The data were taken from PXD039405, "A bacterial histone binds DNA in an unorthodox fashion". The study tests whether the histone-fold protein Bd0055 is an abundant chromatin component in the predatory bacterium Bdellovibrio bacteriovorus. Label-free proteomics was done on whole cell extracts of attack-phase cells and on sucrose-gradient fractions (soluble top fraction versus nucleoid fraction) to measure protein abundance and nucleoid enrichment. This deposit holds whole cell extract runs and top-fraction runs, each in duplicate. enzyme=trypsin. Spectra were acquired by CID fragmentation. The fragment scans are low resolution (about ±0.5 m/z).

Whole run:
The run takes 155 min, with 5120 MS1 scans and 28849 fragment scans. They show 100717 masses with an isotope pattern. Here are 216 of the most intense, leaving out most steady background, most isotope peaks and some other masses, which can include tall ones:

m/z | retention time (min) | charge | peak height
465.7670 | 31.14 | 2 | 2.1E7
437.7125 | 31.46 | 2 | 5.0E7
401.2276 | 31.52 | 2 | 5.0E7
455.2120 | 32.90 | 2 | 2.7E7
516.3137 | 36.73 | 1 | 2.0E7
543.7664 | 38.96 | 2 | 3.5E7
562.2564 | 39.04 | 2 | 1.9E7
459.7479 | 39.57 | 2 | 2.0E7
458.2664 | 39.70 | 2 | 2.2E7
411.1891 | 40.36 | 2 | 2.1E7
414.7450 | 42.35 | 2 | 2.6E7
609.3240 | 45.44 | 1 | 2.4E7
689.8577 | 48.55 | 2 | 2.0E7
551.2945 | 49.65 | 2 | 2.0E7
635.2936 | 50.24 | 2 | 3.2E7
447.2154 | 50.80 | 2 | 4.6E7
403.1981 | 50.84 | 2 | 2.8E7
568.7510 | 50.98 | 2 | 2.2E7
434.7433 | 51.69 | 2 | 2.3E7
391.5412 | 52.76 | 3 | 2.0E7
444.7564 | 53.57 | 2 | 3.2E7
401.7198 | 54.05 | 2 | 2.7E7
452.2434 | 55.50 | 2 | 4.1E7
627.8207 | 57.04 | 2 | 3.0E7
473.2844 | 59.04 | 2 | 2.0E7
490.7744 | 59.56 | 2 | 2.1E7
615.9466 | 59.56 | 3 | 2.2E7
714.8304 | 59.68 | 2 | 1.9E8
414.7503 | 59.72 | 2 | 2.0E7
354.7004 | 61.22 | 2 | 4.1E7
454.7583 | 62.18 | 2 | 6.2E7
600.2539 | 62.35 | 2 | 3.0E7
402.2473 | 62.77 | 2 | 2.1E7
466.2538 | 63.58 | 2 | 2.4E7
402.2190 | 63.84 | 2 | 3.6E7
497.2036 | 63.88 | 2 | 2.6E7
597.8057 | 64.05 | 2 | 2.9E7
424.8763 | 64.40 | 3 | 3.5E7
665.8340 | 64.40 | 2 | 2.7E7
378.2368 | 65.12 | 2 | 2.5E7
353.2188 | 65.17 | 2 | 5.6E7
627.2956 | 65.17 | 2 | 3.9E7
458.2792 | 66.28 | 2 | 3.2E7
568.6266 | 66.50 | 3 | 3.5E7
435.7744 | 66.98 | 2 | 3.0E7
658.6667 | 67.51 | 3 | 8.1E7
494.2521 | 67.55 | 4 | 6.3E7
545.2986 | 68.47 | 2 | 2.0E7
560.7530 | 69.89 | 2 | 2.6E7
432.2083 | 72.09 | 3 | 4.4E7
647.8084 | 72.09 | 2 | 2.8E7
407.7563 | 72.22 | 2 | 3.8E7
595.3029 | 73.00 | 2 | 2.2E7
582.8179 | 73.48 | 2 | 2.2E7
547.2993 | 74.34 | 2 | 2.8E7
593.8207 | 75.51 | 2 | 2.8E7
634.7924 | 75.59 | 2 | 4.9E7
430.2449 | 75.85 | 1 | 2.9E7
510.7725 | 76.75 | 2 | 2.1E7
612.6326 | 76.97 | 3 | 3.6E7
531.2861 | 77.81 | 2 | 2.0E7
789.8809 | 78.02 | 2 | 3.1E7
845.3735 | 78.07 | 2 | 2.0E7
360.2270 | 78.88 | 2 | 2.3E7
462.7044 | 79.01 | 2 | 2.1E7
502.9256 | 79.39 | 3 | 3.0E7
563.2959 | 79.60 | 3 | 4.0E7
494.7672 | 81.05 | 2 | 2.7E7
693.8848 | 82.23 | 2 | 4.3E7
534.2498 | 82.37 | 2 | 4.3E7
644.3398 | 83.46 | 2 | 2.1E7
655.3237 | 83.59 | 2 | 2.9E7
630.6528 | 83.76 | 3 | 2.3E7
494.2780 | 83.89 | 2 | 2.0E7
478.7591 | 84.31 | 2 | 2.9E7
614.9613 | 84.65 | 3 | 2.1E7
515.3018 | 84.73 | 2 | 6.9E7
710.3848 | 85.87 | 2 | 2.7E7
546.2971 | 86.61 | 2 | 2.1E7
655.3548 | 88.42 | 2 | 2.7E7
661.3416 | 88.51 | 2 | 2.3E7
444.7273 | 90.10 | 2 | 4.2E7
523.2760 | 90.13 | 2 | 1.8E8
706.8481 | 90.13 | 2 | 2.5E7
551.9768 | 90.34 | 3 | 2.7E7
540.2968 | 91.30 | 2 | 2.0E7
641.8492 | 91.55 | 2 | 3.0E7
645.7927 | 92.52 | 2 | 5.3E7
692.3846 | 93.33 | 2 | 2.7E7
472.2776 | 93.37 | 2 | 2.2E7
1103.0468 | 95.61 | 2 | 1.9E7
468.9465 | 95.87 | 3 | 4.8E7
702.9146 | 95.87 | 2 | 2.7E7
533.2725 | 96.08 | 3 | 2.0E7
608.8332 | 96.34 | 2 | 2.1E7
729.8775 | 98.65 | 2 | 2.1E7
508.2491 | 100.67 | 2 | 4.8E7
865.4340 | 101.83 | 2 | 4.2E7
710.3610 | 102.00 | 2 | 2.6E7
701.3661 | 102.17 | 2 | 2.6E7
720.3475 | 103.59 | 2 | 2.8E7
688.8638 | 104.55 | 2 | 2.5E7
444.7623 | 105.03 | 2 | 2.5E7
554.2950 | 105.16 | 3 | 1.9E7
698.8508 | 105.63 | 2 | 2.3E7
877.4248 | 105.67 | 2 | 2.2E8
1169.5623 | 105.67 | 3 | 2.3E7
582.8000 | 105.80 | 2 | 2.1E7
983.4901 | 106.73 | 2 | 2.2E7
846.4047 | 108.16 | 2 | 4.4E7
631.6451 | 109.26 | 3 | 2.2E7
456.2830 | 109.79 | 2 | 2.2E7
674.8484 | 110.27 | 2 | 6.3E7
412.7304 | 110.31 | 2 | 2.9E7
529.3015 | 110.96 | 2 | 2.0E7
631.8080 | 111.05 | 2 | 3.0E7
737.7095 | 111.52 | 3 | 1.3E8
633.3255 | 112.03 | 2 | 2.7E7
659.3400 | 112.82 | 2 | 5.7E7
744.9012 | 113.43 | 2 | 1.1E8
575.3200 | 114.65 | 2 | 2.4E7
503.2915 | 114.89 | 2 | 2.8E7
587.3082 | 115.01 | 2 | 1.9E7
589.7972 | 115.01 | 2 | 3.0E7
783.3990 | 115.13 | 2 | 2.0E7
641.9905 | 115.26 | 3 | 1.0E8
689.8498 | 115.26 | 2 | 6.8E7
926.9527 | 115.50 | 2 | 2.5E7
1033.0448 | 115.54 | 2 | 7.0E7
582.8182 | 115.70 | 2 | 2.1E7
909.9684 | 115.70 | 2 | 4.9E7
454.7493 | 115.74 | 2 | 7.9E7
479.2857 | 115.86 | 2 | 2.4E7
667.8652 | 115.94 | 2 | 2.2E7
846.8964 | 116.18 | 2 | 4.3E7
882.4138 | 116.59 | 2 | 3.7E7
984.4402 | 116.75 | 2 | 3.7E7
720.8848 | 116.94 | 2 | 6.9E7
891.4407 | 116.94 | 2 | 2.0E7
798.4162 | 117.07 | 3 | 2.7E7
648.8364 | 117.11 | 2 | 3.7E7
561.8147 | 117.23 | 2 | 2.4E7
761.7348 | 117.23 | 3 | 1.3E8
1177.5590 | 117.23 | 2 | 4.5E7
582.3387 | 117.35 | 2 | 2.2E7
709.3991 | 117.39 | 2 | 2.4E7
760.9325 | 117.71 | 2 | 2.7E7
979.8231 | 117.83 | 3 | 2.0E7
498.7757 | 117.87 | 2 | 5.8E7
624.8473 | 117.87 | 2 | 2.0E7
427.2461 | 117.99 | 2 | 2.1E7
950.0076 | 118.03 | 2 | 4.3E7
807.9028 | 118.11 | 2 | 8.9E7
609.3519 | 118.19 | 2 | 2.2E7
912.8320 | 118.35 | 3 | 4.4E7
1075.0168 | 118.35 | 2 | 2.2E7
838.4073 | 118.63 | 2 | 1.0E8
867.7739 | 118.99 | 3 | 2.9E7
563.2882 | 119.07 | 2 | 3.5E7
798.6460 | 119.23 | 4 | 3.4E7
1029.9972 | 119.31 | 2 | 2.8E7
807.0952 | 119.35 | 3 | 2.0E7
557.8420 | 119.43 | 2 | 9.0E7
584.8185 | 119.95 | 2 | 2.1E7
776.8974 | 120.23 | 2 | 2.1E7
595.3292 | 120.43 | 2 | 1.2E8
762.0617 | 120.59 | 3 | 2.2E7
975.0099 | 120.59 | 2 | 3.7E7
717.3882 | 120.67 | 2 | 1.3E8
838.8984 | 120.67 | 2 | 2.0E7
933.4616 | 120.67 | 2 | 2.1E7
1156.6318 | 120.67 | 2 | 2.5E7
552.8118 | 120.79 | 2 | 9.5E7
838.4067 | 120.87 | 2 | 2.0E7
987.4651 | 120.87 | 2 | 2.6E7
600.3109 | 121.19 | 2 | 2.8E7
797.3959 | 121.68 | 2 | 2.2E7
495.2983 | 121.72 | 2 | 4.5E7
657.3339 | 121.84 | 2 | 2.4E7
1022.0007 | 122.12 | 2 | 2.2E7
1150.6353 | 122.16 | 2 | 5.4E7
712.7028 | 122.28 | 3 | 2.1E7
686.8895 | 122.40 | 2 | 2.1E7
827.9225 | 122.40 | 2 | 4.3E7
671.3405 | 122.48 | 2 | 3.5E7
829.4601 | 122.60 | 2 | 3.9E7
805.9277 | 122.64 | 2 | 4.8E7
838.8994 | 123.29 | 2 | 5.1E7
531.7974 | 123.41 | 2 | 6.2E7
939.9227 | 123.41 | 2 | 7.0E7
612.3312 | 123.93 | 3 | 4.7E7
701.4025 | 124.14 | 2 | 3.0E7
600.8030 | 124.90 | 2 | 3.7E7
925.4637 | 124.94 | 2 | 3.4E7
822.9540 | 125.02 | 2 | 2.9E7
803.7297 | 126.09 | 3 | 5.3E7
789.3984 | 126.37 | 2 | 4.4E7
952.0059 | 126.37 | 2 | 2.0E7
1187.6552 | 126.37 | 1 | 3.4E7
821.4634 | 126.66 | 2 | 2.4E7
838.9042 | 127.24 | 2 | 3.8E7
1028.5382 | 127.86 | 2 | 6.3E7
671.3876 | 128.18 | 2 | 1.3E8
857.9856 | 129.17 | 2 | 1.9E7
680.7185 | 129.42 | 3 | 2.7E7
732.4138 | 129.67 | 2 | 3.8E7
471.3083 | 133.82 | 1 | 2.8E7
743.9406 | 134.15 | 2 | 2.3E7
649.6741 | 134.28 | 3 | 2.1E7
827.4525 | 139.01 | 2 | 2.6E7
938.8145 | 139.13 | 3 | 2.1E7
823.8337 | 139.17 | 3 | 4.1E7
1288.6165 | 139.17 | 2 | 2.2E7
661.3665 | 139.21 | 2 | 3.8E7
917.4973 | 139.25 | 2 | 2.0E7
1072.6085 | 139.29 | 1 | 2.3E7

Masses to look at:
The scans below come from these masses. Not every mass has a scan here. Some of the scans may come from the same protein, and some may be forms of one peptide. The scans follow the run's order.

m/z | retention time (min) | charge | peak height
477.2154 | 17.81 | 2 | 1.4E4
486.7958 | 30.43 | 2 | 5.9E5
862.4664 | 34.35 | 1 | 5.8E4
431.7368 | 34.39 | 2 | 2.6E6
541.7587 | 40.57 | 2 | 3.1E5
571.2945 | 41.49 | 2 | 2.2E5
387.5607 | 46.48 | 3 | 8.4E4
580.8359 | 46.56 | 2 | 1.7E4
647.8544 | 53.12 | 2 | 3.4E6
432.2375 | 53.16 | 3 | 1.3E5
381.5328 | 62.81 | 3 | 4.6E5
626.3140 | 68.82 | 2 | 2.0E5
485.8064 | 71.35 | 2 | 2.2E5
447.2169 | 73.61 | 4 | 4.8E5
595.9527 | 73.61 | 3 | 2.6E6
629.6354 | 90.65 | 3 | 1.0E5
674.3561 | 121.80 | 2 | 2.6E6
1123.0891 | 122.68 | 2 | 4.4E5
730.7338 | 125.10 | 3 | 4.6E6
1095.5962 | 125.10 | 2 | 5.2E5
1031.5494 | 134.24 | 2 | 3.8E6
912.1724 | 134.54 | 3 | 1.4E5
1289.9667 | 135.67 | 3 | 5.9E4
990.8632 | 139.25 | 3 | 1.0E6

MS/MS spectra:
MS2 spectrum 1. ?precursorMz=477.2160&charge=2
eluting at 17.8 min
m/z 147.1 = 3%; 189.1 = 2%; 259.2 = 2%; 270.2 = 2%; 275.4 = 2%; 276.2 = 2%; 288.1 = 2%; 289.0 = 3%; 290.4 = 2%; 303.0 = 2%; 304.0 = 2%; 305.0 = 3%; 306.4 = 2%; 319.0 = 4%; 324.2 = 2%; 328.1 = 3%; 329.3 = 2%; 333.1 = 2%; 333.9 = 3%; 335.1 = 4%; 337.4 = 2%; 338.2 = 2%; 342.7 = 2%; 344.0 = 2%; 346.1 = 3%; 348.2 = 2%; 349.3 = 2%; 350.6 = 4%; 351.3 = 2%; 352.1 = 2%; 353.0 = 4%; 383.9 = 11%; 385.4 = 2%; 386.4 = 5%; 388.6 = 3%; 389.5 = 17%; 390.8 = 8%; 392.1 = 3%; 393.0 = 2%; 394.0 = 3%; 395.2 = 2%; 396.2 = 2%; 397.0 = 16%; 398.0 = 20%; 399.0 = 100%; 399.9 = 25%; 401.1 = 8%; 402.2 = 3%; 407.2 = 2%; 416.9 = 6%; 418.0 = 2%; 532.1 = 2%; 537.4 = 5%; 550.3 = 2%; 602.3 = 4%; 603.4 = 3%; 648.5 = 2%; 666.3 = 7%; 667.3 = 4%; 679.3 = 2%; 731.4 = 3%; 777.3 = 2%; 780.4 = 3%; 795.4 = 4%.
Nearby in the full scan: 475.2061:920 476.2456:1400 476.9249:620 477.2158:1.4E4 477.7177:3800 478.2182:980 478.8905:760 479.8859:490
Candidates, best first:
  ASEEDM[Oxidation]KK (99%)
Fragment annotation: 147.1: y1, 389.5: y6-H2O++, 398.0: y6++, 532.1: b5, 537.4: y4, 666.3: y5, 667.3: y5 isotope, 679.3: b6, 795.4: y6

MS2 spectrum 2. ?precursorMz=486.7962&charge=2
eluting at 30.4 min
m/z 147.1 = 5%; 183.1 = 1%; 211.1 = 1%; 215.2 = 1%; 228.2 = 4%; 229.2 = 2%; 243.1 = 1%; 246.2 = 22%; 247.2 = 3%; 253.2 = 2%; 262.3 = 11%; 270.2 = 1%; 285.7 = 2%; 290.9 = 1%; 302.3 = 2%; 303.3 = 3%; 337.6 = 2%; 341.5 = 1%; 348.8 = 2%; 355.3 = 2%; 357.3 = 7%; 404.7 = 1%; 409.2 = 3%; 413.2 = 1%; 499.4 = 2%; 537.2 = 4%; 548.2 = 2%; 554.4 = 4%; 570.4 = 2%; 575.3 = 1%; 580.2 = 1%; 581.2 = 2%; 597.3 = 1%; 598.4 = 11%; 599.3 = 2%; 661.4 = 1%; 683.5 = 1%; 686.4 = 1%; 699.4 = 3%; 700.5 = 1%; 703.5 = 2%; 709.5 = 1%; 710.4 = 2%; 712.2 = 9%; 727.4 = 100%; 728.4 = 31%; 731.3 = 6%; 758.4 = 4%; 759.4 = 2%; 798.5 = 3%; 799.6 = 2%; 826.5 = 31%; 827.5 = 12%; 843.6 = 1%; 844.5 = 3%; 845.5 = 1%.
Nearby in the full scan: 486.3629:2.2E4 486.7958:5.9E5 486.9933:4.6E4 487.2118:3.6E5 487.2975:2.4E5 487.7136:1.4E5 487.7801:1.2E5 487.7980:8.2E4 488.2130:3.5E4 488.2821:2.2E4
Candidates, best first:
  IRQTVEVK (99%)
Fragment annotation: 147.1: y1, 228.2: y2-H2O, 246.2: y2, 253.2: b2-NH3, 357.3: y3-H2O, 598.4: b5, 599.3: b5 isotope, 699.4: a6, 727.4: b6, 728.4: b6 isotope, 798.5: a7, 826.5: b7, 827.5: b7 isotope

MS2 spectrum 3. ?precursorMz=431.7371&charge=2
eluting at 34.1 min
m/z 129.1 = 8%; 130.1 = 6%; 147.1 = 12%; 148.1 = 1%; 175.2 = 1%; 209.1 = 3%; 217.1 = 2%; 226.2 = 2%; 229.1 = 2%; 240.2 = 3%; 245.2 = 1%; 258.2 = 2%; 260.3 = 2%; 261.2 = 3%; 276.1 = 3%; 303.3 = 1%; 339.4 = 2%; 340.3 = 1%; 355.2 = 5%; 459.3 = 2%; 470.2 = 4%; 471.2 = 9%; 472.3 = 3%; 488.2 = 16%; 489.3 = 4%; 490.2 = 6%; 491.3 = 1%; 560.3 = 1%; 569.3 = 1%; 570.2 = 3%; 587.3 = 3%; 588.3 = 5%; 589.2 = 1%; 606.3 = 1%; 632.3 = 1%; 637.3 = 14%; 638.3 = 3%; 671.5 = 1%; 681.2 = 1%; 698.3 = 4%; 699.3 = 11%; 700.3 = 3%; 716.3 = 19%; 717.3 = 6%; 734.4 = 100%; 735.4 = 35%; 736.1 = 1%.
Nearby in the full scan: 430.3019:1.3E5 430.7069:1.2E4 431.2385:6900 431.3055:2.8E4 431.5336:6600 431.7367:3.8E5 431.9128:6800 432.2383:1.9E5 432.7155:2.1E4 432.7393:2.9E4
Candidates, best first:
  KPFDVEK (99%)
Fragment annotation: 129.1: y1-H2O, 147.1: y1, 209.1: b2-NH3, 226.2: b2, 258.2: y2-H2O, 276.1: y2, 355.2: b3-H2O, 470.2: b4-H2O, 471.2: b4-NH3, 488.2: b4, 489.3: b4 isotope, 490.2: y4, 491.3: y4 isotope, 570.2: b5-NH3, 587.3: b5, 637.3: y5, 638.3: y5 isotope, 698.3: b6-H2O, 699.3: b6-NH3, 700.3: b6-NH3 isotope, 716.3: b6, 734.4: y6, 735.4: y6 isotope

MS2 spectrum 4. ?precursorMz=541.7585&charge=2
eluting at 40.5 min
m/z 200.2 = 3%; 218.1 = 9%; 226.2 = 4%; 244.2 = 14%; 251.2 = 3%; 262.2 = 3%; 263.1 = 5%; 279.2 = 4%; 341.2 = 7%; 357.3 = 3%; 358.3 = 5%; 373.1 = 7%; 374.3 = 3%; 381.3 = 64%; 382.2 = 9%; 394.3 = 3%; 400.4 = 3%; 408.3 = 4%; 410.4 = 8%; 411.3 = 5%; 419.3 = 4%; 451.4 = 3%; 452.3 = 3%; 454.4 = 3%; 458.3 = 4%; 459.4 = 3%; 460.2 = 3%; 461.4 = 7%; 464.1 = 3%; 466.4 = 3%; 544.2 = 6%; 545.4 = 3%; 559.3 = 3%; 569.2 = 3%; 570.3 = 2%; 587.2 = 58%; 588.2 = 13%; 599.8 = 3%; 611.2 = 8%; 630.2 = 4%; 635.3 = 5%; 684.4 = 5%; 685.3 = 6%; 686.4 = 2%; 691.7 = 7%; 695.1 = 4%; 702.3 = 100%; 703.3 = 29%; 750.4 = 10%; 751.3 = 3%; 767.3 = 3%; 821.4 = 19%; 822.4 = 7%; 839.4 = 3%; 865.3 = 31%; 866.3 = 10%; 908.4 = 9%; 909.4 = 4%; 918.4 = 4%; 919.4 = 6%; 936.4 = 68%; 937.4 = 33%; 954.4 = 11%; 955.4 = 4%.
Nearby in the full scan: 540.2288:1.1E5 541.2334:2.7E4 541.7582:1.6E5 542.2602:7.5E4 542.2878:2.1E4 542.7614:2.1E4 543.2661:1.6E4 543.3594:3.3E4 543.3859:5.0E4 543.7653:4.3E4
Candidates, best first:
  DSLRDDYAK (99%)
Fragment annotation: 200.2: y2-H2O, 218.1: y2, 381.3: y3, 382.2: y3 isotope, 569.2: b5-H2O, 587.2: b5, 588.2: b5 isotope, 611.2: y5, 684.4: b6-H2O, 685.3: b6-NH3, 686.4: b6-NH3 isotope, 702.3: b6, 703.3: b6 isotope, 750.4: y6-NH3, 751.3: y6-NH3 isotope, 767.3: y6, 865.3: b7, 866.3: b7 isotope, 908.4: a8, 918.4: b8-H2O, 919.4: b8-NH3, 936.4: b8, 937.4: b8 isotope

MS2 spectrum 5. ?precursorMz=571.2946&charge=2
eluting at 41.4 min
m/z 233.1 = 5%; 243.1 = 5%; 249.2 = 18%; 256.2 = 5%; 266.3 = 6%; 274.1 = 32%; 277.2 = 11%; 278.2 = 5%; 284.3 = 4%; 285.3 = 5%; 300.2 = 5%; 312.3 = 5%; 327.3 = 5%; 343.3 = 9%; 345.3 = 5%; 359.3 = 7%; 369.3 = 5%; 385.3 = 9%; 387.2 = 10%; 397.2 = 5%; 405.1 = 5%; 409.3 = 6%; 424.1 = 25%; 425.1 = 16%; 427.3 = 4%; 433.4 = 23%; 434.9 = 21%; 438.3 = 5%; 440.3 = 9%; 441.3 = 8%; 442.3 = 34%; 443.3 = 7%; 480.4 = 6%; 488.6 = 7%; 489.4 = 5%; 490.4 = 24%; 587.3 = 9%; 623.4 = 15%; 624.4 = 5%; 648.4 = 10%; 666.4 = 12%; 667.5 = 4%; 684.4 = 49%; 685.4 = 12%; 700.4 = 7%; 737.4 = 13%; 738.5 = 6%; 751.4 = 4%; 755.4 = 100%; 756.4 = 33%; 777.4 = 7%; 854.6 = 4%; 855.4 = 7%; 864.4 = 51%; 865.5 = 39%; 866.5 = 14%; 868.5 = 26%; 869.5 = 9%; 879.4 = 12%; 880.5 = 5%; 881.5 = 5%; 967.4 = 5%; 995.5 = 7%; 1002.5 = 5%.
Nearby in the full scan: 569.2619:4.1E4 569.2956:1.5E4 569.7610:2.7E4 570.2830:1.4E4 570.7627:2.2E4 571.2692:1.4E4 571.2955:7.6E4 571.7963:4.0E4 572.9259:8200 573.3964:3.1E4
Candidates, best first:
  SGEIAEIGTHK (99%)
Fragment annotation: 256.2: b3-H2O, 266.3: y2-H2O, 274.1: b3, 284.3: y2, 359.3: a4, 385.3: y3, 387.2: b4, 434.9: y8++, 440.3: b5-H2O, 442.3: y4, 443.3: y4 isotope, 490.4: y9-H2O++, 587.3: b6, 666.4: y6-H2O, 684.4: y6, 685.4: y6 isotope, 700.4: b7, 737.4: y7-H2O, 755.4: y7, 756.4: y7 isotope, 868.5: y8, 869.5: y8 isotope, 995.5: b10

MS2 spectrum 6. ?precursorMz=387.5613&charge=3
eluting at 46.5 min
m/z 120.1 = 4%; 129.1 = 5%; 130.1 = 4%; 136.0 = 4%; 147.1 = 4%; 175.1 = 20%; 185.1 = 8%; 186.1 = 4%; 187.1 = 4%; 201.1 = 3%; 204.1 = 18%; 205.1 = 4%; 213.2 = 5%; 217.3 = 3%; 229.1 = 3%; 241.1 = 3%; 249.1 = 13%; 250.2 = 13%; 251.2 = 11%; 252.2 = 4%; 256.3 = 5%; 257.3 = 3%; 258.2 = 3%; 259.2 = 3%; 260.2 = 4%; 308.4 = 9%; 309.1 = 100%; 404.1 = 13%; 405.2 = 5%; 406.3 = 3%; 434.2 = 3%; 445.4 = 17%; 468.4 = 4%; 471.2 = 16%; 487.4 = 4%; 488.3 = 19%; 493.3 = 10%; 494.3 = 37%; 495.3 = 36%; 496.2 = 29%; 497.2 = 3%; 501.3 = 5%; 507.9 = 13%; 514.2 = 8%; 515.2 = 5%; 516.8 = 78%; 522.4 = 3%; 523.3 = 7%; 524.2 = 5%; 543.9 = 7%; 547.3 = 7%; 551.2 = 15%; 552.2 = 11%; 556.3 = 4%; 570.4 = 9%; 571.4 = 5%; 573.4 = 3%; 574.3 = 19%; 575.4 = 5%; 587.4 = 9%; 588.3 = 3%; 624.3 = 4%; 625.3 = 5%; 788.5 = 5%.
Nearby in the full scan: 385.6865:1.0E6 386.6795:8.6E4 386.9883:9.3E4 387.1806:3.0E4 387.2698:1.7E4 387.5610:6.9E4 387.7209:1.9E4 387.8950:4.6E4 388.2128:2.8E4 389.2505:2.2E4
Against scan 3, the neutral mass is about 298.20 Da heavier. Recurring here: scan 3's b4, b5 and y1. Moved by the same mass: scan 3's y2 to 574.3 (y4 here), y4 to 788.5 (y6 here).
Candidates, best first:
  KPFDVEK[Carbamidomethyl]LK (90%)
Fragment annotation: 120.1: F immonium, 147.1: y1, 260.2: y2, 445.4: y3, 468.4: y7++, 488.3: b4, 507.9: b8++ or y8-H2O++, 516.8: y8++, 574.3: y4, 575.4: y4 isotope, 587.4: b5, 588.3: b5 isotope, 788.5: y6

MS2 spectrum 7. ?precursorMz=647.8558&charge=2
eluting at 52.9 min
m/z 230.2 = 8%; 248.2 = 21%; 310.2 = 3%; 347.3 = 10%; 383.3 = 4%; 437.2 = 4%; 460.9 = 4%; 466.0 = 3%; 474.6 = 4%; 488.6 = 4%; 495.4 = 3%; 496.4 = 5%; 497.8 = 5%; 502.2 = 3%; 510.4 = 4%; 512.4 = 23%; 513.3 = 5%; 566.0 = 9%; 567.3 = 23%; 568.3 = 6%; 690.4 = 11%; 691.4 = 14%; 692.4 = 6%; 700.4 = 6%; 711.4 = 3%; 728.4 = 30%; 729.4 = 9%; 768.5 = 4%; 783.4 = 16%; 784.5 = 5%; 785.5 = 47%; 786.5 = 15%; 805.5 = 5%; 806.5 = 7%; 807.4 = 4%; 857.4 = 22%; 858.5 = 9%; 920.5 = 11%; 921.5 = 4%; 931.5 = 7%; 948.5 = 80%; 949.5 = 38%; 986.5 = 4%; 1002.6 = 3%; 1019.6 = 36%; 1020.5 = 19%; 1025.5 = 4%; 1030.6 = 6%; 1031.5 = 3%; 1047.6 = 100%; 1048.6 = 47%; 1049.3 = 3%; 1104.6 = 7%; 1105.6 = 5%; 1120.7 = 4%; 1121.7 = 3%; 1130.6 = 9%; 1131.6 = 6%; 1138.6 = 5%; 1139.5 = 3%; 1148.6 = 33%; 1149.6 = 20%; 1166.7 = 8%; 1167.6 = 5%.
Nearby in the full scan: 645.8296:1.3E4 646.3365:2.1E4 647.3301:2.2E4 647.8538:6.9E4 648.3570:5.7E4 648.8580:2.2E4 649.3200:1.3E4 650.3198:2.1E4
Candidates, best first:
  RILESEGYVTK (99%)
Fragment annotation: 230.2: y2-H2O, 248.2: y2, 347.3: y3, 383.3: b3, 495.4: b4-NH3, 510.4: y4, 512.4: b4, 567.3: y5, 568.3: y5 isotope, 700.4: a6, 711.4: b6-NH3, 728.4: b6, 729.4: b6 isotope, 768.5: b7-NH3, 783.4: y7, 784.5: y7 isotope, 785.5: b7, 786.5: b7 isotope, 920.5: a8, 931.5: b8-NH3, 948.5: b8, 949.5: b8 isotope, 1019.6: a9, 1025.5: y9, 1030.6: b9-NH3, 1031.5: b9-NH3 isotope, 1047.6: b9, 1048.6: b9 isotope, 1130.6: b10-H2O, 1138.6: y10, 1139.5: y10 isotope, 1148.6: b10, 1149.6: b10 isotope

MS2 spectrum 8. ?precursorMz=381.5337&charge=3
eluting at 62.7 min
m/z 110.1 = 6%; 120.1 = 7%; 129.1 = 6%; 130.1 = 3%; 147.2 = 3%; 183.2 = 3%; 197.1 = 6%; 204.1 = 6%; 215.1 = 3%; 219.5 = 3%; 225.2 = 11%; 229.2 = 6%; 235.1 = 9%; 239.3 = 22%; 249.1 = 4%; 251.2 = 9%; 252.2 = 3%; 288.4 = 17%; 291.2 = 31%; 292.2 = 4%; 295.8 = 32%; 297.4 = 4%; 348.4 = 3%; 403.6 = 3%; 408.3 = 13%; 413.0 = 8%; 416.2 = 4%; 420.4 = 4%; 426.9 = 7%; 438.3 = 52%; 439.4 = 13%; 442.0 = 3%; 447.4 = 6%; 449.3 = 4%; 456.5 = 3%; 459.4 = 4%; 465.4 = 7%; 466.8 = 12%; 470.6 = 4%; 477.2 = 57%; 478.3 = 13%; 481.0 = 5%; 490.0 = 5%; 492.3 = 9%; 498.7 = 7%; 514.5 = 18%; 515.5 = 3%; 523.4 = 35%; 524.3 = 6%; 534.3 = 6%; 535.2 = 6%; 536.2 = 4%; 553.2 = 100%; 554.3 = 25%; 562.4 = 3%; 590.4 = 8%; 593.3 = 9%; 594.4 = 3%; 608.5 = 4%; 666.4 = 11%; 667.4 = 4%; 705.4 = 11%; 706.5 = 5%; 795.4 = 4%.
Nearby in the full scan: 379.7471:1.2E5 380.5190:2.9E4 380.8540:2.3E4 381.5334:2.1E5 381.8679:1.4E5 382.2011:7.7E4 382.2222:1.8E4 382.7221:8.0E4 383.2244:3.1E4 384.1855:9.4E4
Candidates, best first:
  PLHEIDFSGK (99%)
Fragment annotation: 110.1: H immonium, 120.1: F immonium, 147.2: y1, 183.2: a2, 204.1: y2, 239.3: b4++, 291.2: y3, 295.8: b5++, 348.4: b3, 426.9: b7++, 438.3: y4, 439.4: y4 isotope, 466.8: y8++, 477.2: b4, 478.3: b4 isotope, 514.5: y9-H2O++, 523.4: y9++, 553.2: y5, 554.3: y5 isotope, 590.4: b5, 666.4: y6, 667.4: y6 isotope, 705.4: b6, 706.5: b6 isotope, 795.4: y7

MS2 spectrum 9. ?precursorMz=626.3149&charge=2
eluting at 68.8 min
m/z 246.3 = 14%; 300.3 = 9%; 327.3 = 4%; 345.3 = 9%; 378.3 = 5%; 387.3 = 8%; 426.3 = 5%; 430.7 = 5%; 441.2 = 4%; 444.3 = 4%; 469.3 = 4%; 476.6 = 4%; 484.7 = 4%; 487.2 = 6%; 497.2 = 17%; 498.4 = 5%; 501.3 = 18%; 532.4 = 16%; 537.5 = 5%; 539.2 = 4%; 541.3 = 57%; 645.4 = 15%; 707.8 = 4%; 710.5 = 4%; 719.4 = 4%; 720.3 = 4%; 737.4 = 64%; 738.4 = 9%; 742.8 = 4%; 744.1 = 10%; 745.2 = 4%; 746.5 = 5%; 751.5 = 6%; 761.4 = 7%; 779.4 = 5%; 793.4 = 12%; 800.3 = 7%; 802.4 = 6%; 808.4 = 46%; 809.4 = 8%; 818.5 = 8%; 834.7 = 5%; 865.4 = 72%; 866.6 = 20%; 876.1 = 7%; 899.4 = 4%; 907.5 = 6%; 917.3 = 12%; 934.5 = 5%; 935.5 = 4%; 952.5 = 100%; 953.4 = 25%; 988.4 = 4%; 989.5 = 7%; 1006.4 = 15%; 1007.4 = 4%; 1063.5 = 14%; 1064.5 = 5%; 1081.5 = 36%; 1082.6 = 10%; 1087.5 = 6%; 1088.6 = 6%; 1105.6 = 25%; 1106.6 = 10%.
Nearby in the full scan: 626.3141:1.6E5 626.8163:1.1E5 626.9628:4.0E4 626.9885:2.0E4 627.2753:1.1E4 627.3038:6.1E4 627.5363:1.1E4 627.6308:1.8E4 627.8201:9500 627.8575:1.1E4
Candidates, best first:
  GIESGANDYVVK (99%)
Fragment annotation: 246.3: y2, 300.3: b3, 327.3: y3-H2O, 345.3: y3, 387.3: b4, 426.3: b5-H2O, 444.3: b5, 497.2: b6-H2O, 498.4: b6-H2O isotope, 532.4: y10-H2O++, 541.3: y10++, 719.4: y6-H2O, 737.4: y6, 738.4: y6 isotope, 808.4: y7, 809.4: y7 isotope, 865.4: y8, 866.6: y8 isotope, 907.5: b9, 934.5: y9-H2O, 952.5: y9, 953.4: y9 isotope, 988.4: b10-H2O, 989.5: b10-NH3, 1006.4: b10, 1007.4: b10 isotope, 1063.5: y10-H2O, 1081.5: y10, 1082.6: y10 isotope, 1087.5: b11-H2O, 1088.6: b11-NH3, 1105.6: b11, 1106.6: b11 isotope

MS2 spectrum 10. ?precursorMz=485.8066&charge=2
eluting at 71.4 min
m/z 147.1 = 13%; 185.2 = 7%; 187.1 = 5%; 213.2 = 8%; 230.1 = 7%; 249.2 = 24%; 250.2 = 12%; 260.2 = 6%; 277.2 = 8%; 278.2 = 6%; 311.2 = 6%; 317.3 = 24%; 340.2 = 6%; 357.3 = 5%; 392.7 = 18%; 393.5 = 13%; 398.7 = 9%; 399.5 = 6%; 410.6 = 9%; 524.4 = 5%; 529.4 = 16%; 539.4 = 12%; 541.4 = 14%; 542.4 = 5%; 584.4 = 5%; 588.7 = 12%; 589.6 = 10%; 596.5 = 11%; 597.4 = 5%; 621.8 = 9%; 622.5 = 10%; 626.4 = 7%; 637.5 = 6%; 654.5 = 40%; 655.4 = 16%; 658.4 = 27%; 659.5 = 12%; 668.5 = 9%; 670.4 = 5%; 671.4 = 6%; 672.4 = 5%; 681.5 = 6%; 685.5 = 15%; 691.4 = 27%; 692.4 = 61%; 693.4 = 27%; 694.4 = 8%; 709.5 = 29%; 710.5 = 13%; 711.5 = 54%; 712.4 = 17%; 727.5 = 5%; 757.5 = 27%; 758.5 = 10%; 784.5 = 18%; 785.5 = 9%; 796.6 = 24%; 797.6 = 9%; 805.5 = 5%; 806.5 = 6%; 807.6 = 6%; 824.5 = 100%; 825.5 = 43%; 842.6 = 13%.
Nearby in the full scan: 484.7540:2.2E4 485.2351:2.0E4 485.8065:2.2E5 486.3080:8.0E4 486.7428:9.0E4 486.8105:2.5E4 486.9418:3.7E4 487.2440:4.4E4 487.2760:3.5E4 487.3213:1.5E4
Candidates, best first:
  DAVRVLGLK (95%)
Fragment annotation: 147.1: y1, 187.1: b2, 260.2: y2, 317.3: y3, 524.4: b5-NH3, 529.4: y5, 541.4: b5, 542.4: b5 isotope, 626.4: a6, 637.5: b6-NH3, 654.5: b6, 655.4: b6 isotope, 668.5: y6-NH3, 685.5: y6, 711.5: b7, 712.4: b7 isotope, 784.5: y7, 785.5: y7 isotope, 796.6: a8, 806.5: b8-H2O, 824.5: b8, 825.5: b8 isotope

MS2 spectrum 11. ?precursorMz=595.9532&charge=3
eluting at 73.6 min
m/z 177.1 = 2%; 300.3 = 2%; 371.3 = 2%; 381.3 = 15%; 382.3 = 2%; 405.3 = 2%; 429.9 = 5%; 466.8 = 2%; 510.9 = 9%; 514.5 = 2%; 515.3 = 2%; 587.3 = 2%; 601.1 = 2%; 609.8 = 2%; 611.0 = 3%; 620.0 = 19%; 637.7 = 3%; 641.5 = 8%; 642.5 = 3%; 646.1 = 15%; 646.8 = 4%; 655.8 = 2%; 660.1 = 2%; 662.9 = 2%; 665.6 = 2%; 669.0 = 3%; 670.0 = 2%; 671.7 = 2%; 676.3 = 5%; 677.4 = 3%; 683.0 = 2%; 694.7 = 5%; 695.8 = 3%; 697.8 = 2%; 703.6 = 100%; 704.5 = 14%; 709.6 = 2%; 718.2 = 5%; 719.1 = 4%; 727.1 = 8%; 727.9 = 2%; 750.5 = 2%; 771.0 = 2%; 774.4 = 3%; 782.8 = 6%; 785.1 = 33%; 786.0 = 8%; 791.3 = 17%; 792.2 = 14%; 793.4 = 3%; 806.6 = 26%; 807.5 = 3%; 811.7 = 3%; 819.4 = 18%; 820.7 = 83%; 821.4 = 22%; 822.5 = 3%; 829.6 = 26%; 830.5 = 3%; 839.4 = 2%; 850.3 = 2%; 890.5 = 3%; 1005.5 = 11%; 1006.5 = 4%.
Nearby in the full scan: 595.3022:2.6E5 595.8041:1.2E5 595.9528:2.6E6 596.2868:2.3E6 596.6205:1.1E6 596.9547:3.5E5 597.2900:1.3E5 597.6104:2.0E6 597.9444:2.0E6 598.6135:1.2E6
Candidates, best first:
  GFEVDRDSLRDDYAK (99%)
Fragment annotation: 381.3: y3, 382.3: y3 isotope, 620.0: y10++, 646.1: b11++, 703.6: b12++, 727.1: y12++, 785.1: b13++, 791.3: y13++, 819.4: b7, 820.7: b14++

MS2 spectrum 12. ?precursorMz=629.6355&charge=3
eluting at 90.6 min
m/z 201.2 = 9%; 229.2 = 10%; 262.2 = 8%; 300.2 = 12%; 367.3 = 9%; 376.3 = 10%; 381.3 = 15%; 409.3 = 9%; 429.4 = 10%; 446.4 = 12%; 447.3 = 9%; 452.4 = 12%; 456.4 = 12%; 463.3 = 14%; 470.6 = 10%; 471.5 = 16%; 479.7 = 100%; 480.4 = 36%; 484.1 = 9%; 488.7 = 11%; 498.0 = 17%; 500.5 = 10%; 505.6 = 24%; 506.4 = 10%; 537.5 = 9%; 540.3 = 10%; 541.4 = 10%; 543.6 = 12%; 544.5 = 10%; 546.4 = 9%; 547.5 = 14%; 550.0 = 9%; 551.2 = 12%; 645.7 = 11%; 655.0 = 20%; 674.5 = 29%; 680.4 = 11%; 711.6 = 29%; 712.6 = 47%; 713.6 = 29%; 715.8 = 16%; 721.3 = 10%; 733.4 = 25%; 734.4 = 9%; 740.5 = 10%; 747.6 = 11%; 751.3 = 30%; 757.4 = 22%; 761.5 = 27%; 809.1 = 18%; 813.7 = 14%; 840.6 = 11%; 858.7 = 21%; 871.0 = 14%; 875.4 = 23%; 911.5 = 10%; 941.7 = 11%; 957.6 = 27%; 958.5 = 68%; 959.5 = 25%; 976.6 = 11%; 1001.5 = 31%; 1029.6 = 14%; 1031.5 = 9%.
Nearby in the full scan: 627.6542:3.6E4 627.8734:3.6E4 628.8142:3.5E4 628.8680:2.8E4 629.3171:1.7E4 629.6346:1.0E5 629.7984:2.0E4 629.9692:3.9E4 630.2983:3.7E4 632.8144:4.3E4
Candidates, best first:
  DNHLVTAC[Carbamidomethyl]TNSIDALDK (99%)
Fragment annotation: 262.2: y2, 367.3: b3, 376.3: b7++, 446.4: y4, 456.4: b8++, 463.3: b4-NH3, 480.4: b4, 655.0: y12++ or b12-H2O++, 674.5: y6, 680.4: b6, 712.6: b13-H2O++, 721.3: b13++, 733.4: b7-H2O, 734.4: b7-H2O isotope, 751.3: b7, 761.5: y7, 813.7: b15++, 871.0: b16++, 875.4: y8, 911.5: b8, 976.6: y9

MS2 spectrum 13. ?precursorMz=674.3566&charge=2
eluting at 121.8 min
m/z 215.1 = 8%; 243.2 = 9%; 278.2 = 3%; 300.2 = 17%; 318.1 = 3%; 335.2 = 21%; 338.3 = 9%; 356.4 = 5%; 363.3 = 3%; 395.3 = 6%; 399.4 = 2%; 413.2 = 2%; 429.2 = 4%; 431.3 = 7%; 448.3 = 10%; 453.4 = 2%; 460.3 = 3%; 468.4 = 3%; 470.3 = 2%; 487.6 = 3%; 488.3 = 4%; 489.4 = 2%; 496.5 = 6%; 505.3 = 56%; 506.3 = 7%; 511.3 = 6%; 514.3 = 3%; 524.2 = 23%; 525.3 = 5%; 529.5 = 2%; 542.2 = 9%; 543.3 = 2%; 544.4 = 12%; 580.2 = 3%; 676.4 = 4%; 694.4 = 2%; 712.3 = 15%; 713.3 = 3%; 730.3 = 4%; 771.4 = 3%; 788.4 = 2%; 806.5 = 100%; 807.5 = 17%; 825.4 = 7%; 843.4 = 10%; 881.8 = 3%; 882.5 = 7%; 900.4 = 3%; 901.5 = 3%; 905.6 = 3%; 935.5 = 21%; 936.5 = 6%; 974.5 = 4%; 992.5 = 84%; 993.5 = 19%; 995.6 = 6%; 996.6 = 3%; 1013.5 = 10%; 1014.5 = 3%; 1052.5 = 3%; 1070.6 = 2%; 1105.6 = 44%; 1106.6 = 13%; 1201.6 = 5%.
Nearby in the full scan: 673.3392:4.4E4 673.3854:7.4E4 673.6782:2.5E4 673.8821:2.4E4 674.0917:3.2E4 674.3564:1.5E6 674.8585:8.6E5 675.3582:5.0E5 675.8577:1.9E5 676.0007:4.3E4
Candidates, best first:
  EILGEMGLGLGMK (98%)
Fragment annotation: 215.1: a2, 243.2: b2, 278.2: y2, 318.1: y3-NH3, 335.2: y3, 338.3: b3-H2O, 395.3: b4-H2O, 413.2: b4, 431.3: y4-NH3, 448.3: y4, 468.4: y9++, 505.3: y5, 506.3: y5 isotope, 514.3: a5, 524.2: b5-H2O, 542.2: b5, 543.3: b5 isotope, 544.4: y11-H2O++, 712.3: b7-H2O, 713.3: b7-H2O isotope, 730.3: b7, 788.4: y8-H2O, 806.5: y8, 807.5: y8 isotope, 825.4: b8-H2O, 843.4: b8, 882.5: b9-H2O, 900.4: b9, 935.5: y9, 936.5: y9 isotope, 974.5: y10-H2O, 992.5: y10, 993.5: y10 isotope, 995.6: b10-H2O, 996.6: b10-H2O isotope, 1013.5: b10, 1014.5: b10 isotope, 1052.5: b11-H2O, 1070.6: b11, 1105.6: y11, 1106.6: y11 isotope

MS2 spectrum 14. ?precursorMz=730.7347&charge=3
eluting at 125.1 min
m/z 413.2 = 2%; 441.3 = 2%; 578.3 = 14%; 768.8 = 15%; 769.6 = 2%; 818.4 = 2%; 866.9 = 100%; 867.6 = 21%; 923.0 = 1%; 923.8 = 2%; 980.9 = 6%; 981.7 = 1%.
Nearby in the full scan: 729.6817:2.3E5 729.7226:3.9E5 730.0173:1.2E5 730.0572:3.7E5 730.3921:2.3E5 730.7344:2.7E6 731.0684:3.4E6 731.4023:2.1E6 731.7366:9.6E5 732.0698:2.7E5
Candidates, best first:
  ETDLPVGFIGVDALYSPIRK (90%)
Fragment annotation: 441.3: b4-H2O, 578.3: y16+++, 768.8: y14++, 818.4: y15++, 866.9: y16++, 980.9: y18++

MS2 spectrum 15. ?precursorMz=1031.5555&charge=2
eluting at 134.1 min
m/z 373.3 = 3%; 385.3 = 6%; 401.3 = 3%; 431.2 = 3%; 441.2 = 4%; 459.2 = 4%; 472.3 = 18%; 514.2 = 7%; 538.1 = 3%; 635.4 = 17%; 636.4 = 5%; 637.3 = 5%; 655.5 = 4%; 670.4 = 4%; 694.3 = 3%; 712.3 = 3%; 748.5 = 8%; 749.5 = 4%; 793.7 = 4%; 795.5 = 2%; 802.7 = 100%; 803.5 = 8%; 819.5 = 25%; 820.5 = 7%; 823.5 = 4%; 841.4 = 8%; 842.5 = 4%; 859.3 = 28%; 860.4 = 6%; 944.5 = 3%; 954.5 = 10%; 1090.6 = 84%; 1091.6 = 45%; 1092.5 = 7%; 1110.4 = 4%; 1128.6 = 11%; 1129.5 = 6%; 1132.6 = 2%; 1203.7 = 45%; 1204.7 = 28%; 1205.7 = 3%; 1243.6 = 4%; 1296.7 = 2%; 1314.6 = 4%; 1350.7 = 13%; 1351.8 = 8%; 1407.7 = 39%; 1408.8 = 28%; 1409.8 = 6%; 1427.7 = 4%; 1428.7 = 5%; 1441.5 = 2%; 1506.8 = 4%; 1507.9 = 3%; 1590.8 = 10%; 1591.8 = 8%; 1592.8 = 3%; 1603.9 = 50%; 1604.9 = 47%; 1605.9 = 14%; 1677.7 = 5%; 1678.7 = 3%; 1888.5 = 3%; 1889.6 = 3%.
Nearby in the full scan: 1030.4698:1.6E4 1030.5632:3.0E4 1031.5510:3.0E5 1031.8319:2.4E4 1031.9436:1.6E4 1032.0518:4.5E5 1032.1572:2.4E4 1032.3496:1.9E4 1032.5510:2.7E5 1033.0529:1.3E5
Candidates, best first:
  ETDLPVGFIGVDALYSPIR (90%)
Fragment annotation: 385.3: y3, 431.2: a4, 441.2: b4-H2O, 459.2: b4, 472.3: y4, 635.4: y5, 636.4: y5 isotope, 637.3: b6-H2O, 655.5: b6, 694.3: b7-H2O, 712.3: b7, 748.5: y6, 749.5: y6 isotope, 802.7: y15++, 819.5: y7, 820.5: y7 isotope, 841.4: b8-H2O, 842.5: b8-H2O isotope, 859.3: b8, 860.4: b8 isotope, 944.5: a9, 954.5: b9-H2O, 1090.6: y10, 1091.6: y10 isotope, 1128.6: b11, 1129.5: b11 isotope, 1203.7: y11, 1204.7: y11 isotope, 1243.6: b12, 1296.7: b13-H2O, 1314.6: b13, 1350.7: y12, 1351.8: y12 isotope, 1407.7: y13, 1408.8: y13 isotope, 1427.7: b14, 1506.8: y14, 1507.9: y14 isotope, 1590.8: b15, 1591.8: b15 isotope, 1603.9: y15, 1604.9: y15 isotope, 1677.7: b16, 1678.7: b16 isotope

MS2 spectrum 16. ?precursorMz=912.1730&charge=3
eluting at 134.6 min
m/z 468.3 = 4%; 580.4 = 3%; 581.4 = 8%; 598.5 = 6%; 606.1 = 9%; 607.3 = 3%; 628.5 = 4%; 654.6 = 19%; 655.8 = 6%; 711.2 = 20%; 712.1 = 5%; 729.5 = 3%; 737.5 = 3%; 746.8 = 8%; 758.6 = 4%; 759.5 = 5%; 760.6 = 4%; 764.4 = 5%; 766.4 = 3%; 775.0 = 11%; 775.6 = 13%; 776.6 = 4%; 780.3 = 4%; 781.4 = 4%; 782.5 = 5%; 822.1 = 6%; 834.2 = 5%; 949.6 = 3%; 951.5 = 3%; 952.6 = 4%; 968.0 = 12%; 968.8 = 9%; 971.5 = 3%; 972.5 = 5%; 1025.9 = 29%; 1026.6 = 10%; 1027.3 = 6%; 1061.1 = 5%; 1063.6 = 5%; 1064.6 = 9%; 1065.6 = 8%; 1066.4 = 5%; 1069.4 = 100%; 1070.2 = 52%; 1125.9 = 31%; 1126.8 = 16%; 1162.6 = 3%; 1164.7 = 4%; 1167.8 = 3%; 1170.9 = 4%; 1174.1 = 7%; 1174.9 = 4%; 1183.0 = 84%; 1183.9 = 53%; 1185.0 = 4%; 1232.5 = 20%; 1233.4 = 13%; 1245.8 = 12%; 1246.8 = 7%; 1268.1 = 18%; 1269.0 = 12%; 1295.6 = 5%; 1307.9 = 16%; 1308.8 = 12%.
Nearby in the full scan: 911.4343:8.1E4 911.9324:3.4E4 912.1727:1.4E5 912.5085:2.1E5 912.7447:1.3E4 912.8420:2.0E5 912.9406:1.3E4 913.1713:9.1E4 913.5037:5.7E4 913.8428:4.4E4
Candidates, best first:
  SLAVNLSDIAAMGALPHFAQVSLALPK (99%)
Fragment annotation: 580.4: b6-H2O, 581.4: b6-NH3, 598.5: b6, 606.1: y11++, 628.5: y6, 654.6: y12++, 711.2: y13++, 775.0: y15++, 968.0: y19++, 1025.9: y20++, 1069.4: y21++, 1125.9: y22++, 1183.0: y23++, 1232.5: y24++, 1268.1: y25++, 1307.9: y12, 1308.8: y12 isotope

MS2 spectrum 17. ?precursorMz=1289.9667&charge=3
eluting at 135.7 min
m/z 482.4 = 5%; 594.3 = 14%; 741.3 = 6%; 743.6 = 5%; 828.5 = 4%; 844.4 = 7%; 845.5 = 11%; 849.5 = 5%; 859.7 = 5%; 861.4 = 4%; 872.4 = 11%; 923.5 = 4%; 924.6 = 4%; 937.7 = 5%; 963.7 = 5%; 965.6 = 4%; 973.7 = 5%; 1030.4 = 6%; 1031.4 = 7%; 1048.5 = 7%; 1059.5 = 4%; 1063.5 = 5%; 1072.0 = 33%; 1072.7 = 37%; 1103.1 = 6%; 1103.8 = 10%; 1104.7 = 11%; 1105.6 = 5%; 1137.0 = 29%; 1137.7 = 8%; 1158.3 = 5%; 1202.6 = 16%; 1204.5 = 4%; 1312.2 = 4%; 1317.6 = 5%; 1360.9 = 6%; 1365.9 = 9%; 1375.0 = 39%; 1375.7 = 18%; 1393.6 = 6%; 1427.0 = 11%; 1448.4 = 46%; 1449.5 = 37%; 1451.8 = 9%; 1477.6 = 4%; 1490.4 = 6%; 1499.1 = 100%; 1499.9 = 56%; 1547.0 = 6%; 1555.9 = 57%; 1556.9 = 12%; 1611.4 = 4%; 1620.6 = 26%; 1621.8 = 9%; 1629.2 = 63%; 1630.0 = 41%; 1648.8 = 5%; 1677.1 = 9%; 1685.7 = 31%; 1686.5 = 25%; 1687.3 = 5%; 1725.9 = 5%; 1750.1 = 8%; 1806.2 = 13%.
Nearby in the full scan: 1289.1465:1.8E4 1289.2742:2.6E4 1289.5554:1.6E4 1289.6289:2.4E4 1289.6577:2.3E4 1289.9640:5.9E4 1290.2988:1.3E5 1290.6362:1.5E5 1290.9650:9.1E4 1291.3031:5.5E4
Candidates, best first:
  EQLQIFLTFDETMEPAEEARELGSPTLNENLFR (90%)
Fragment annotation: 482.4: b4-NH3, 594.3: b5-H2O, 872.4: b7, 923.5: y16++, 973.7: b8, 1072.0: y19++, 1103.1: b19-H2O++, 1137.0: y20++, 1202.6: y21++, 1204.5: y31+++, 1360.9: y12, 1365.9: y24-H2O++, 1375.0: y24++, 1448.4: y25++, 1499.1: y26++, 1629.2: y28++, 1685.7: y29++, 1725.9: b14, 1806.2: y31++

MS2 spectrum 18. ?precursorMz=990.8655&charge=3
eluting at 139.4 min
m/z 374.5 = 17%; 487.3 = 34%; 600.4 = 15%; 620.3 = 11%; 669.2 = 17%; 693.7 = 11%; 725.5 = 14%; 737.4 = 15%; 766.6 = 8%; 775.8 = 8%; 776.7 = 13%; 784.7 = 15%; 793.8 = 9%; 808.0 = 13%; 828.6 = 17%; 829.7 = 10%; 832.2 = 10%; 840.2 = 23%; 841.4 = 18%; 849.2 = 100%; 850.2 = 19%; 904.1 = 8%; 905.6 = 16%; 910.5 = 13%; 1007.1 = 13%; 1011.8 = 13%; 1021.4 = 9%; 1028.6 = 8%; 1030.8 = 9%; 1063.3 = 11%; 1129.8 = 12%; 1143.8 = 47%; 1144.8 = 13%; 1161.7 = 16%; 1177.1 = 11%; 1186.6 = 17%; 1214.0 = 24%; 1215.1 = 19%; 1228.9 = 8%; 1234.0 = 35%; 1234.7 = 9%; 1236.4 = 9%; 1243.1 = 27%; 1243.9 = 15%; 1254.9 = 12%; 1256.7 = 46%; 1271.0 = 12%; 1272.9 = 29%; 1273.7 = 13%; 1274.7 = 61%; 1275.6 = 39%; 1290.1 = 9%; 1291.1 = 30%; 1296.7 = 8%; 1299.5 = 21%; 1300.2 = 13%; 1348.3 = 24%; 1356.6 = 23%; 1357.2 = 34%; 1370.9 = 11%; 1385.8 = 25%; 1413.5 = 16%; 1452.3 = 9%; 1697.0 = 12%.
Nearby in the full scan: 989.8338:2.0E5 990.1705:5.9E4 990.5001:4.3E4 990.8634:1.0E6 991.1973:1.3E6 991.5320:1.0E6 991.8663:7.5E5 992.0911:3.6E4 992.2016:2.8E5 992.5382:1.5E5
Candidates, best first:
  FEGVLHEFTTIPDVLEDVTDIILNLK (99%)
Fragment annotation: 374.5: y3, 487.3: y4, 600.4: y5, 693.7: y12++, 793.8: b14++, 828.6: y7, 829.7: y7 isotope, 849.2: y15++, 905.6: y16++ or b16-H2O++, 1011.8: y9-NH3, 1028.6: y9, 1063.3: b19-H2O++, 1129.8: b20++, 1143.8: y10, 1161.7: b10, 1177.1: b21-H2O++, 1186.6: b21++, 1234.0: b22-H2O++, 1243.1: b22++, 1256.7: b11-H2O, 1272.9: y11, 1273.7: y11 isotope, 1274.7: b11, 1275.6: b11 isotope, 1299.5: b23++, 1356.6: b24++, 1385.8: y12, 1697.0: y15

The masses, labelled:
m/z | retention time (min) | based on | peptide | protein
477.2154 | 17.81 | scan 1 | ASEEDM[Oxidation]KK | Putative transcriptional regulator PhoB-like (Q6MQT6)
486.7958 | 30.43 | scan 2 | IRQTVEVK | rpmD
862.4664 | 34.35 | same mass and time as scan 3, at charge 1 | KPFDVEK | Putative transcriptional regulator PhoB-like (Q6MQT6)
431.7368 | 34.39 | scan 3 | KPFDVEK | Putative transcriptional regulator PhoB-like (Q6MQT6)
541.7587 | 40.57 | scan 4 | DSLRDDYAK | rpoA
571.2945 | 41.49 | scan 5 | SGEIAEIGTHK | ygaD
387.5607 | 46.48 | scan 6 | KPFDVEK[Carbamidomethyl]LK | Putative transcriptional regulator PhoB-like (Q6MQT6)
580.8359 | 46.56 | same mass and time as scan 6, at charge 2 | KPFDVEK[Carbamidomethyl]LK | Putative transcriptional regulator PhoB-like (Q6MQT6)
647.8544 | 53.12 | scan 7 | RILESEGYVTK | Putative transcriptional regulator PhoB-like (Q6MQT6)
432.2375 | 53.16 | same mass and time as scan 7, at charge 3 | RILESEGYVTK | Putative transcriptional regulator PhoB-like (Q6MQT6)
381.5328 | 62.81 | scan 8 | PLHEIDFSGK | spoU
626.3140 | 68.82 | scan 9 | GIESGANDYVVK | afsQ
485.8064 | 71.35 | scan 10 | DAVRVLGLK | rpmD
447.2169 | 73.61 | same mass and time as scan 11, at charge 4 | GFEVDRDSLRDDYAK | rpoA
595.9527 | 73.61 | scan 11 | GFEVDRDSLRDDYAK | rpoA
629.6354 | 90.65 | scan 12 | DNHLVTAC[Carbamidomethyl]TNSIDALDK | afsQ
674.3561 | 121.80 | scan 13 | EILGEMGLGLGMK | rpoA
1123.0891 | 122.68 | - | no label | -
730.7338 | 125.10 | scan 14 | ETDLPVGFIGVDALYSPIRK | rpoA
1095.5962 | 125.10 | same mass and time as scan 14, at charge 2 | ETDLPVGFIGVDALYSPIRK | rpoA
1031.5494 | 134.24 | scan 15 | ETDLPVGFIGVDALYSPIR | rpoA
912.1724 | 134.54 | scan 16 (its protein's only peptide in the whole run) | SLAVNLSDIAAMGALPHFAQVSLALPK | thiL (rests on one peptide)
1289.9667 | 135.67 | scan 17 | EQLQIFLTFDETMEPAEEARELGSPTLNENLFR | rpoA
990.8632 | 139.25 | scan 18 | FEGVLHEFTTIPDVLEDVTDIILNLK | rpoA

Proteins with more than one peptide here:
- Scans 1, 3, 6 and 7: 4 peptides of Putative transcriptional regulator PhoB-like (Bd0374, Q6MQT6). These scans cover residues 61-71, 127-134 and 146-154 of its 165 residues.
- Scans 2 and 10: 2 peptides of Large ribosomal subunit protein uL30 (rpmD, Q6MJ30). These scans cover residues 25-33 and 35-42 of its 64 residues.
- Scans 4, 11, 13, 14, 15, 17 and 18: 7 peptides of DNA-directed RNA polymerase subunit alpha (rpoA, Q6MJ36). These scans cover residues 17-31, 67-92, 164-183, 227-259 and 309-321 of its 343 residues.
- Scans 9 and 12: 2 peptides of Two-component system sensor histidine kinase/response regulator, hybrid ('one-component system') (afsQ, Q6MHL4). These scans cover residues 24-40 and 94-105 of its 229 residues.